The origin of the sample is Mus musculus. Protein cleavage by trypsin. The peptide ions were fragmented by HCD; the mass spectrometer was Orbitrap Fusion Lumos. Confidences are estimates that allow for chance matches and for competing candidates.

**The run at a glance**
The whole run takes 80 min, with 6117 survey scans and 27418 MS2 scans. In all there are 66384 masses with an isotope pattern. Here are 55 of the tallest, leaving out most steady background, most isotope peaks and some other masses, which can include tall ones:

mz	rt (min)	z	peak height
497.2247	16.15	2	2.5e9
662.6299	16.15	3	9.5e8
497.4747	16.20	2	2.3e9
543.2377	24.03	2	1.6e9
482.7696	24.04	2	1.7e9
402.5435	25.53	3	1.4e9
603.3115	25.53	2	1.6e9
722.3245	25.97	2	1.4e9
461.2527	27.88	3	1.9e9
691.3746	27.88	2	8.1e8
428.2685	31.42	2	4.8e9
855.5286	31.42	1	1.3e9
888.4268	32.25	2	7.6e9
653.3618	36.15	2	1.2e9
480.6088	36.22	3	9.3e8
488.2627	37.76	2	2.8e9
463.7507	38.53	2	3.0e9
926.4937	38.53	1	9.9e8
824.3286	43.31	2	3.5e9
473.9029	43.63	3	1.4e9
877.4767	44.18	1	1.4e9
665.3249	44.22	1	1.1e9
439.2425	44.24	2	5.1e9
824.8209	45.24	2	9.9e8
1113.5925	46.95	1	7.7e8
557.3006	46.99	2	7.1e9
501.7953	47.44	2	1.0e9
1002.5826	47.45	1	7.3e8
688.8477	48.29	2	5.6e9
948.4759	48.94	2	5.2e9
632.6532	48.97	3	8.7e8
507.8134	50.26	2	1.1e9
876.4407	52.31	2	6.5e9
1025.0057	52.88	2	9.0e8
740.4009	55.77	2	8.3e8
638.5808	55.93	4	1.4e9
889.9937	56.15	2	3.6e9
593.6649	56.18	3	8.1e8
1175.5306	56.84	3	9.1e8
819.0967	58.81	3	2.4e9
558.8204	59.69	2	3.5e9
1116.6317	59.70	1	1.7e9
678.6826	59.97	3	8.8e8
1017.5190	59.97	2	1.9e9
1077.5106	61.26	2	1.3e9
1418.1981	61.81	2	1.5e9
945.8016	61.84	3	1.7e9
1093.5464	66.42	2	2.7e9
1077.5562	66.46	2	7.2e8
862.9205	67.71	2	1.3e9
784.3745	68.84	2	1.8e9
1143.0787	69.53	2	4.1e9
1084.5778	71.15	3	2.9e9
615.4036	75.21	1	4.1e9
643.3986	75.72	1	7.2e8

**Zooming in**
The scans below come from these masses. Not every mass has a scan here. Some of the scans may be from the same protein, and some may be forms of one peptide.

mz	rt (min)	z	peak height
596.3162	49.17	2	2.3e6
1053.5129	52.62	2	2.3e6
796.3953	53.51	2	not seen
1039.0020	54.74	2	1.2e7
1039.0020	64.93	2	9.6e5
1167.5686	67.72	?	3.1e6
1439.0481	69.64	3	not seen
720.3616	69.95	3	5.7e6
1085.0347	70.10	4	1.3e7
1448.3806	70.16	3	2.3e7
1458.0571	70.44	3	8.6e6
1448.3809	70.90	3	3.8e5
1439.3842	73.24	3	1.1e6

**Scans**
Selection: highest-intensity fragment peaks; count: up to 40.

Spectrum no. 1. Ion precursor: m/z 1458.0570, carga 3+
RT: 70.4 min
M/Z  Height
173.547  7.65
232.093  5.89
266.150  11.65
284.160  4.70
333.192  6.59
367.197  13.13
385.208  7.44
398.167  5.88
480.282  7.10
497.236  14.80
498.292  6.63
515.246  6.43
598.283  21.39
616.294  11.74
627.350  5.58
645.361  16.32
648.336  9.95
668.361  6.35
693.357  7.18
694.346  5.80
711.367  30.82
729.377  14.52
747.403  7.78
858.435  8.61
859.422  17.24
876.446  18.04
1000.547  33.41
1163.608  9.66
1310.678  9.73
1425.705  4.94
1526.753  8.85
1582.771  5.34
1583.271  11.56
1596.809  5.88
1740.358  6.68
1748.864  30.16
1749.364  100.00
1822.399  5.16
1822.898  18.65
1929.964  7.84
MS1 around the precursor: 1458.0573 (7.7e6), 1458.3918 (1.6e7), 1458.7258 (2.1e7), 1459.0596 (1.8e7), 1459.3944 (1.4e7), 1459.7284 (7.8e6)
Explained peaks:
* 333.192 = y2 +WK
* 648.336 = y5 +TVD
* 747.403 = y6 +V
* 1000.547 = y9 +PGV
* 1163.608 = y10 +Y
* 1310.678 = y11 +F
* 1425.705 = y12 +D
* 1526.753 = y13 +T
* 1748.864 = y31(2+)
* 1822.399 = y32(2+) +F
* 232.093 = b2 +[Carbamidomethyl]-SS
* 515.246 = b5 +PSV
* 616.294 = b6 +T
* 729.377 = b7 +L
* 876.446 = b8 +F
* 1740.358 = y31-NH3(2+)
* 398.167 = b4-H2O
* 497.236 = b5-H2O
* 598.283 = b6-H2O
* 711.367 = b7-H2O
* 858.435 = b8-H2O
* 266.150 = PSV-H2O internal
* 284.160 = PSV internal
* 385.208 = PSVT internal
* 498.292 = PSVTL internal
* 645.361 = PSVTLF internal
* 1749.364 = y31(2+) M+1
* 1822.898 = y32(2+) M+1
Best match: [Carbamidomethyl]-SSPSVTLFPPSSEELETNKATLVC[Carbamidomethyl]TITDFYPGVVTVDWK (0.35)
From: Ig lambda-1 chain C region (P01843), if the peptide is right

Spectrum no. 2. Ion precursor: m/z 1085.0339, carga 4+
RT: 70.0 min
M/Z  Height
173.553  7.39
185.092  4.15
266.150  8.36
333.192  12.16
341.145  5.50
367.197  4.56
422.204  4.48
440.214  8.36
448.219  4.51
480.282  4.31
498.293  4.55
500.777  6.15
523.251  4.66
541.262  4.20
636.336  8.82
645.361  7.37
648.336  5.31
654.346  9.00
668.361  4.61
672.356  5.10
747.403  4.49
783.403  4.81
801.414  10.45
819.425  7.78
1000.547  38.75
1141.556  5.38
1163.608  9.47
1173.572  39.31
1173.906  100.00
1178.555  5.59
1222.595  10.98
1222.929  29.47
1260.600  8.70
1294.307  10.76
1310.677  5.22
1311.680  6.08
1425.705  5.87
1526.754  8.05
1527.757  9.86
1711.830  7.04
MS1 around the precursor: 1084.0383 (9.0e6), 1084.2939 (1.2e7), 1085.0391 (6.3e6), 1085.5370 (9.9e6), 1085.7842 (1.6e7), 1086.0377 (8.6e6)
Explained peaks: no assignments
Best match: no confident match

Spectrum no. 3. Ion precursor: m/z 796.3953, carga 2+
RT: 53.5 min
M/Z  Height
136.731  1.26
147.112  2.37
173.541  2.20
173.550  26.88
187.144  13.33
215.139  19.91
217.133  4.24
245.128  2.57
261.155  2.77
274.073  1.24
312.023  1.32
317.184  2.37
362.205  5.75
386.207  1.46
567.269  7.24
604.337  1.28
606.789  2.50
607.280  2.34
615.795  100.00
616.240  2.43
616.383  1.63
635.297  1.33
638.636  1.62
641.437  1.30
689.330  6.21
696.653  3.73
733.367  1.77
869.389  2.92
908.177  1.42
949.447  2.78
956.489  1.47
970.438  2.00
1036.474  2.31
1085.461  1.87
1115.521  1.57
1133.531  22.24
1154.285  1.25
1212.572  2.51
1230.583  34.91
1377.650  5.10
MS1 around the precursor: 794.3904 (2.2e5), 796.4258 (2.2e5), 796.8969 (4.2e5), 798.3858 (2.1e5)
Explained peaks:
* 147.112 = y1 +K
* 261.155 = y2 +N
* 733.367 = y6
* 949.447 = y8 +SE
* 1036.474 = y9 +S
* 1133.531 = y10 +P
* 567.269 = y10(2+)
* 615.795 = y11(2+) +P
* 1377.650 = y12 +F
* 689.330 = y12(2+)
* 215.139 = b2 +TL
* 362.205 = b3 +F
* 1230.583 = b11
* 1115.521 = y10-H2O
* 606.789 = y11-H2O(2+)
* 607.280 = y11-NH3(2+)
* 1212.572 = b11-H2O
* 187.144 = a2
* 217.133 = FP-CO internal
* 245.128 = FP internal
Best match: TLFPPSSEELETNK (0.99)
From: Ig lambda-1 chain C region (P01843)

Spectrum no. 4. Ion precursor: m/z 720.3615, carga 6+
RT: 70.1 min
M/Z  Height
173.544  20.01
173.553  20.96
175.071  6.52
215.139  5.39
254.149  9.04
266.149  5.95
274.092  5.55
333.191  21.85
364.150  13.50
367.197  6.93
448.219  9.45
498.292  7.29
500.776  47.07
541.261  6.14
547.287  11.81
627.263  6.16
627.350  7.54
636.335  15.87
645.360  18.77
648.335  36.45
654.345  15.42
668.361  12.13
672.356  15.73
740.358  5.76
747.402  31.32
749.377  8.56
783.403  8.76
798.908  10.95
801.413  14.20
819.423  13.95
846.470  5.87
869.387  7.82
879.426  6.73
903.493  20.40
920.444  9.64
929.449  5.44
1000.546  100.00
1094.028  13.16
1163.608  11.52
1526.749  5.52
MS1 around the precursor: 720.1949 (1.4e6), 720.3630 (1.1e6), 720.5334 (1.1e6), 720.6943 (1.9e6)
Explained peaks:
* 333.191 = y2 +WK
* 448.219 = y3 +D
* 547.287 = y4 +V
* 648.335 = y5 +T
* 747.402 = y6 +V
* 846.470 = y7 +V
* 903.493 = y8 +G
* 1000.546 = y9 +P
* 500.776 = y9(2+)
* 1163.608 = y10 +Y
* 1526.749 = y13 +TDF
* 175.071 = b2 +SS
* 672.356 = b7
* 819.423 = b8 +F
* 541.261 = b6-H2O
* 654.345 = b7-H2O
* 801.413 = b8-H2O
* 215.139 = TL internal
* 254.149 = PGV internal
* 364.150 = TDF internal
* 498.292 = PSVTL internal
* 627.263 = PPSSEE internal
* 645.360 = PSVTLF internal
Best match: SSPSVTLFPPSSEELETNKATLVC[Carbamidomethyl]TITDFYPGVVTVDWK at M+2 (0.80) / SSPSVTLFPPSSEELETN[Deamidated]KATLVC[Carbamidomethyl]TITDFYPGVVTVDWK at M+1 (0.10)
From: Ig lambda-1 chain C region (P01843)

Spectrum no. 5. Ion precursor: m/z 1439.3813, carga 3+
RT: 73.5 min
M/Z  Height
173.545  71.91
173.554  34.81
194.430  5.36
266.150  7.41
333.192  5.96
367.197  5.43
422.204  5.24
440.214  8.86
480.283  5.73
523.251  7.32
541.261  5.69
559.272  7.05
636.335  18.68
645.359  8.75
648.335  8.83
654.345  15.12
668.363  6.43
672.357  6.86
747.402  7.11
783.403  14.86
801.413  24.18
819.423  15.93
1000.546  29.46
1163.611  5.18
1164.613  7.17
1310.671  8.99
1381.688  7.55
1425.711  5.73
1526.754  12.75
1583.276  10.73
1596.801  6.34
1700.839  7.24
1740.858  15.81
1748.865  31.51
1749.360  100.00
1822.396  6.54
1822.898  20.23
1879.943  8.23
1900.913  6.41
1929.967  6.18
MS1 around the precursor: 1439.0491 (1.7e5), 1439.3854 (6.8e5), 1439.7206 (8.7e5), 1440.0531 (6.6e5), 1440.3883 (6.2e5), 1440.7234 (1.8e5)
Explained peaks:
* 333.192 = y2 +WK
* 648.335 = y5 +TVD
* 747.402 = y6 +V
* 1000.546 = y9 +PGV
* 1163.611 = y10 +Y
* 1310.671 = y11 +F
* 1425.711 = y12 +D
* 1526.754 = y13 +T
* 1900.913 = y16 +C[Carbamidomethyl]TI
* 1700.839 = y30(2+)
* 1749.360 = y31(2+) +P
* 1822.898 = y32(2+) +F
* 1929.967 = y34(2+) +TL
* 559.272 = b6
* 672.357 = b7 +L
* 819.423 = b8 +F
* 440.214 = b5-H2O
* 541.261 = b6-H2O
* 654.345 = b7-H2O
* 801.413 = b8-H2O
* 645.359 = PSVTLF internal
* 1164.613 = y10 M+1
Best match: SSPSVTLFPPSSEELETN[Deamidated]KATLVC[Carbamidomethyl]TITDFYPGVVTVDWK (0.60) / SSPSVTLFPPSSEELETNKATLVC[Carbamidomethyl]TITDFYPGVVTVDWK at M+1 (0.15)
From: Ig lambda-1 chain C region (P01843), if the peptide is right

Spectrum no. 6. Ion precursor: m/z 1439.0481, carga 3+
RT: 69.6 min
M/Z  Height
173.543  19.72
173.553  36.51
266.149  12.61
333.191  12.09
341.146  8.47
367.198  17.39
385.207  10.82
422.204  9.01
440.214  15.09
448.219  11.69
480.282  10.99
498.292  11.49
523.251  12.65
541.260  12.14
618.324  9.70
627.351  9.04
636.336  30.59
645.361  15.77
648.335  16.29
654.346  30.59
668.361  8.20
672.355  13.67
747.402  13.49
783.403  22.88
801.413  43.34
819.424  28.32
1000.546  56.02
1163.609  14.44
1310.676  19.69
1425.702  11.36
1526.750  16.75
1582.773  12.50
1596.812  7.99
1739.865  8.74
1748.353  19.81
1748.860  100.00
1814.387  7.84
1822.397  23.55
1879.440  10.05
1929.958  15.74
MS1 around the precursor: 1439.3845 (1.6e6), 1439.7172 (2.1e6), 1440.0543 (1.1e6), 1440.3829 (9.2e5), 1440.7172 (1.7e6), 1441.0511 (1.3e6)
Explained peaks:
* 333.191 = y2 +WK
* 448.219 = y3 +D
* 648.335 = y5 +TV
* 747.402 = y6 +V
* 1000.546 = y9 +PGV
* 1163.609 = y10 +Y
* 1310.676 = y11 +F
* 1425.702 = y12 +D
* 1526.750 = y13 +T
* 1748.860 = y31(2+)
* 1822.397 = y32(2+) +F
* 672.355 = b7
* 819.424 = b8 +F
* 1739.865 = y31-H2O(2+)
* 341.146 = b4-H2O
* 440.214 = b5-H2O
* 541.260 = b6-H2O
* 654.346 = b7-H2O
* 801.413 = b8-H2O
* 385.207 = PSVT internal
* 498.292 = PSVTL internal
* 645.361 = PSVTLF internal
Best match: SSPSVTLFPPSSEELETNKATLVC[Carbamidomethyl]TITDFYPGVVTVDWK (0.90)
From: Ig lambda-1 chain C region (P01843)

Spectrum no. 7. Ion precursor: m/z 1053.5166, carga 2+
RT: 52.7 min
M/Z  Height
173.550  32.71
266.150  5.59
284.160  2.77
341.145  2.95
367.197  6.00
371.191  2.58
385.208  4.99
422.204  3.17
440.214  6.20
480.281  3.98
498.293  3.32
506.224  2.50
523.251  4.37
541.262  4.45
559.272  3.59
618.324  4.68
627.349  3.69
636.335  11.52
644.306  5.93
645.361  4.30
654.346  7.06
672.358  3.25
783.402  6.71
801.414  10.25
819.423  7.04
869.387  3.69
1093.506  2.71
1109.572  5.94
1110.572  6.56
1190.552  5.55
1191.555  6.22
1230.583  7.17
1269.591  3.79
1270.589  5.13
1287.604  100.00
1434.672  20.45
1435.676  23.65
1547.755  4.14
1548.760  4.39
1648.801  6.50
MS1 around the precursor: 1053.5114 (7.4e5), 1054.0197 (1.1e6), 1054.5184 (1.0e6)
Explained peaks:
* 1093.506 = y9
* 1190.552 = y10 +P
* 1287.604 = y11 +P
* 644.306 = y11(2+)
* 1434.672 = y12 +F
* 1547.755 = y13 +L
* 1648.801 = y14 +T
* 559.272 = b6
* 672.358 = b7 +L
* 819.423 = b8 +F
* 1269.591 = y11-H2O
* 1270.589 = y11-NH3
* 341.145 = b4-H2O
* 440.214 = b5-H2O
* 541.262 = b6-H2O
* 654.346 = b7-H2O
* 801.414 = b8-H2O
* 266.150 = PSV-H2O internal
* 284.160 = PSV internal
* 371.191 = SPSV internal
* 385.208 = PSVT internal
* 498.293 = PSVTL internal
* 645.361 = PSVTLF internal
* 1191.555 = y10 M+1
* 1435.676 = y12 M+1
* 1548.760 = y13 M+1
Best match: SSPSVTLFPPSSEELE[Carbamidomethyl]TNK (0.15) / SSPSVTLFPPSSEE[Carbamidomethyl]LETNK (0.10) / SSPSVTLFPPSSE[Carbamidomethyl]ELETNK (0.10)
From: Ig lambda-1 chain C region (P01843), if the peptide is right

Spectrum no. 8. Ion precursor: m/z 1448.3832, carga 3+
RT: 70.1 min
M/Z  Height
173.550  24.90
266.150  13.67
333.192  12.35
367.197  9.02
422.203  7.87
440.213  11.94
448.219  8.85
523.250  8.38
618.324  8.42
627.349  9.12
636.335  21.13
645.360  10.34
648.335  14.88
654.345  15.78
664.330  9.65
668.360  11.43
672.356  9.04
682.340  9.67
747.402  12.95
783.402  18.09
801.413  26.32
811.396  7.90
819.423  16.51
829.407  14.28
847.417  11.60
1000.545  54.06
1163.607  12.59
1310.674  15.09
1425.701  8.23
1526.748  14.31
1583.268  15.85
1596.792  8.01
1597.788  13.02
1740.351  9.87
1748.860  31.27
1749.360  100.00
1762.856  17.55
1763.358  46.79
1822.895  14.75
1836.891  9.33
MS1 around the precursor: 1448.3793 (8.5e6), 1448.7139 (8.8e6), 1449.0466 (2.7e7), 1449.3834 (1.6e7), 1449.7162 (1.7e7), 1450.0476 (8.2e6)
Explained peaks:
* 333.192 = y2 +WK
* 448.219 = y3 +D
* 648.335 = y5 +TV
* 747.402 = y6 +V
* 1000.545 = y9 +PGV
* 1163.607 = y10 +Y
* 1310.674 = y11 +F
* 1425.701 = y12 +D
* 1526.748 = y13 +T
* 1762.856 = y31(2+)
* 672.356 = b7
* 819.423 = b8 +F
* 440.213 = b5-H2O
* 654.345 = b7-H2O
* 801.413 = b8-H2O
* 645.360 = PSVTLF internal
* 1763.358 = y31(2+) M+1
Best match: SSPSVTLFPPS[Formyl]SEELETNKATLVC[Carbamidomethyl]TITDFYPGVVTVDWK (0.10) / SSPSVTLFPPSS[Formyl]EELETNKATLVC[Carbamidomethyl]TITDFYPGVVTVDWK (0.10) / SSPSVTLFPPSSEELET[Formyl]NKATLVC[Carbamidomethyl]TITDFYPGVVTVDWK (0.05) / SSPSVTLFPPSSEELETNKAT[Formyl]LVC[Carbamidomethyl]TITDFYPGVVTVDWK (0.05)
From: Ig lambda-1 chain C region (P01843), if the peptide is right

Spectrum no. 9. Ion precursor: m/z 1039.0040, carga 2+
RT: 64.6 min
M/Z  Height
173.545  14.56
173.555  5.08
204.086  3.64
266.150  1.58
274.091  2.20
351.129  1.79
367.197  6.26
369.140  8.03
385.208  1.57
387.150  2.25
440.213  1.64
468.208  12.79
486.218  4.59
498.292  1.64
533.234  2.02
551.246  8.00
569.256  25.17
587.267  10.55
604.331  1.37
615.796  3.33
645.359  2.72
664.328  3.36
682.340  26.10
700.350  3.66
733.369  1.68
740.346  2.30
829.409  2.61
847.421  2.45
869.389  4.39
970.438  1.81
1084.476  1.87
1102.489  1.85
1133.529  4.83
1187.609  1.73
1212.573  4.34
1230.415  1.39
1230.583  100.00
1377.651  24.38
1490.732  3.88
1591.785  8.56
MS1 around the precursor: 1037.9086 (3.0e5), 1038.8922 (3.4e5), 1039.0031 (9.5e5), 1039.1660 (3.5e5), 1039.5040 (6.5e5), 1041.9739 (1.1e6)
Explained peaks:
* 604.331 = y5
* 733.369 = y6 +E
* 1133.529 = y10
* 1230.583 = y11 +P
* 615.796 = y11(2+)
* 1377.651 = y12 +F
* 1490.732 = y13 +L
* 1591.785 = y14 +T
* 387.150 = b4
* 486.218 = b5 +V
* 587.267 = b6 +T
* 700.350 = b7 +L
* 847.421 = b8 +F
* 1212.573 = y11-H2O
* 369.140 = b4-H2O
* 468.208 = b5-H2O
* 569.256 = b6-H2O
* 682.340 = b7-H2O
* 829.409 = b8-H2O
* 385.208 = PSVT internal
* 498.292 = PSVTL internal
* 645.359 = PSVTLF internal
Best match: [Formyl]-SSPSVTLFPPSSEELETNK (0.10) / SS[Formyl]PSVTLFPPSSEELETNK (0.10) / SSPS[Formyl]VTLFPPSSEELETNK (0.10) / S[Formyl]SPSVTLFPPSSEELETNK (0.10)
From: Ig lambda-1 chain C region (P01843), if the peptide is right

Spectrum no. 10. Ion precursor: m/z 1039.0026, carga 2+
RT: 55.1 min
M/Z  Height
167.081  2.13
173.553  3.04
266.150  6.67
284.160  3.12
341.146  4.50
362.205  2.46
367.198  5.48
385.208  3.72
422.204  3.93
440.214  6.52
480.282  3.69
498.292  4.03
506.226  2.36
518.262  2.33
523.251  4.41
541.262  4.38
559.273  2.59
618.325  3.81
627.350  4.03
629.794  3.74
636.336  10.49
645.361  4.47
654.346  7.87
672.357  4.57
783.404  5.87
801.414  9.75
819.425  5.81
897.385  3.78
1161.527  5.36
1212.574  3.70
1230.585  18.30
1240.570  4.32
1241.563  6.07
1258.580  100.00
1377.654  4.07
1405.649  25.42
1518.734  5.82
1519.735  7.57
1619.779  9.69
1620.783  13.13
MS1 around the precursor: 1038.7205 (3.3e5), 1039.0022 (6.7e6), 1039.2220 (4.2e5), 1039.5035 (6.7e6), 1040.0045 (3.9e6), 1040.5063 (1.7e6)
Explained peaks:
* 362.205 = y3 +TNK
* 1161.527 = y10
* 1258.580 = y11 +P
* 629.794 = y11(2+)
* 1405.649 = y12 +F
* 1518.734 = y13 +L
* 1619.779 = y14 +T
* 559.273 = b6
* 672.357 = b7 +L
* 819.425 = b8 +F
* 1240.570 = y11-H2O
* 1241.563 = y11-NH3
* 341.146 = b4-H2O
* 440.214 = b5-H2O
* 541.262 = b6-H2O
* 654.346 = b7-H2O
* 801.414 = b8-H2O
* 266.150 = PSV-H2O internal
* 284.160 = PSV internal
* 385.208 = PSVT internal
* 498.292 = PSVTL internal
* 645.361 = PSVTLF internal
* 1519.735 = y13 M+1
* 1620.783 = y14 M+1
Best match: SSPSVTLFPPS[Formyl]SEELETNK (0.20) / SSPSVTLFPPSS[Formyl]EELETNK (0.20)
From: Ig lambda-1 chain C region (P01843), if the peptide is right

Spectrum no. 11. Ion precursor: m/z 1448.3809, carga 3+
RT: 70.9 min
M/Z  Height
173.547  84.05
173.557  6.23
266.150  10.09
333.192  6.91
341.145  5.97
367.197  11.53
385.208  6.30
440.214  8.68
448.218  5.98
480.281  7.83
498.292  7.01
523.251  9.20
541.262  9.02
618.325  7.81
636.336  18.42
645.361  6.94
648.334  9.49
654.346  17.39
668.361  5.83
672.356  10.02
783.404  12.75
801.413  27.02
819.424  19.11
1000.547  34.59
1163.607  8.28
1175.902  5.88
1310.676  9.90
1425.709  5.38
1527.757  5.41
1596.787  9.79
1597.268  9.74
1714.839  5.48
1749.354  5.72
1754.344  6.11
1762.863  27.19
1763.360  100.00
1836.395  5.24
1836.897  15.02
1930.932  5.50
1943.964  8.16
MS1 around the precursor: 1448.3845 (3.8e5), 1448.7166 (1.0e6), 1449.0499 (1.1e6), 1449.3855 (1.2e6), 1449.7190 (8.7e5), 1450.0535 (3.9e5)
Explained peaks:
* 333.192 = y2 +WK
* 448.218 = y3 +D
* 648.334 = y5 +TV
* 1000.547 = y9
* 1163.607 = y10 +Y
* 1310.676 = y11 +F
* 1425.709 = y12 +D
* 1762.863 = y31(2+)
* 1836.395 = y32(2+) +F
* 672.356 = b7
* 819.424 = b8 +F
* 1754.344 = y31-NH3(2+)
* 341.145 = b4-H2O
* 440.214 = b5-H2O
* 541.262 = b6-H2O
* 654.346 = b7-H2O
* 801.413 = b8-H2O
* 385.208 = PSVT internal
* 498.292 = PSVTL internal
* 645.361 = PSVTLF internal
* 1763.360 = y31(2+) M+1
* 1836.897 = y32(2+) M+1
Best match: SSPSVTLFPPS[Formyl]SEELETNKATLVC[Carbamidomethyl]TITDFYPGVVTVDWK (0.10) / SSPSVTLFPPSS[Formyl]EELETNKATLVC[Carbamidomethyl]TITDFYPGVVTVDWK (0.10) / SSPSVTLFPPSSEELET[Formyl]NKATLVC[Carbamidomethyl]TITDFYPGVVTVDWK (0.05) / SSPSVTLFPPSSEELETNKAT[Formyl]LVC[Carbamidomethyl]TITDFYPGVVTVDWK (0.05)
From: Ig lambda-1 chain C region (P01843), if the peptide is right

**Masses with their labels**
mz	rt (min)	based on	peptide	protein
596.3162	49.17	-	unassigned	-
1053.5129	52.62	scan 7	SSPSVTLFPPSSEELE[Carbamidomethyl]TNK (only a guess)	Ig lambda-1 chain C region (P01843), if the peptide is right
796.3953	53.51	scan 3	TLFPPSSEELETNK	Ig lambda-1 chain C region (P01843)
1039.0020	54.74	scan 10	SSPSVTLFPPS[Formyl]SEELETNK (only a guess)	Ig lambda-1 chain C region (P01843), if the peptide is right
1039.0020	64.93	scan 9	[Formyl]-SSPSVTLFPPSSEELETNK (only a guess)	Ig lambda-1 chain C region (P01843), if the peptide is right
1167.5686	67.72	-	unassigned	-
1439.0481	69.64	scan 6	SSPSVTLFPPSSEELETNKATLVC[Carbamidomethyl]TITDFYPGVVTVDWK	Ig lambda-1 chain C region (P01843)
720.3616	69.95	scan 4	SSPSVTLFPPSSEELETNKATLVC[Carbamidomethyl]TITDFYPGVVTVDWK at M+2 (uncertain)	Ig lambda-1 chain C region (P01843)
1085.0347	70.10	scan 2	unassigned	-
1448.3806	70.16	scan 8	SSPSVTLFPPS[Formyl]SEELETNKATLVC[Carbamidomethyl]TITDFYPGVVTVDWK (only a guess)	Ig lambda-1 chain C region (P01843), if the peptide is right
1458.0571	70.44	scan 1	[Carbamidomethyl]-SSPSVTLFPPSSEELETNKATLVC[Carbamidomethyl]TITDFYPGVVTVDWK (only a guess)	Ig lambda-1 chain C region (P01843), if the peptide is right
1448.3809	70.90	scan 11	SSPSVTLFPPS[Formyl]SEELETNKATLVC[Carbamidomethyl]TITDFYPGVVTVDWK (only a guess)	Ig lambda-1 chain C region (P01843), if the peptide is right
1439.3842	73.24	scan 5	SSPSVTLFPPSSEELETN[Deamidated]KATLVC[Carbamidomethyl]TITDFYPGVVTVDWK (uncertain)	Ig lambda-1 chain C region (P01843), if the peptide is right

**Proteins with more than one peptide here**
- Scans 3, 4 and 6: 2 peptides of Ig lambda-1 chain C region (P01843). These scans cover residues 4-42 of its 105 residues. Scans 1, 5, 7, 8, 9, 10 and 11 may belong here too.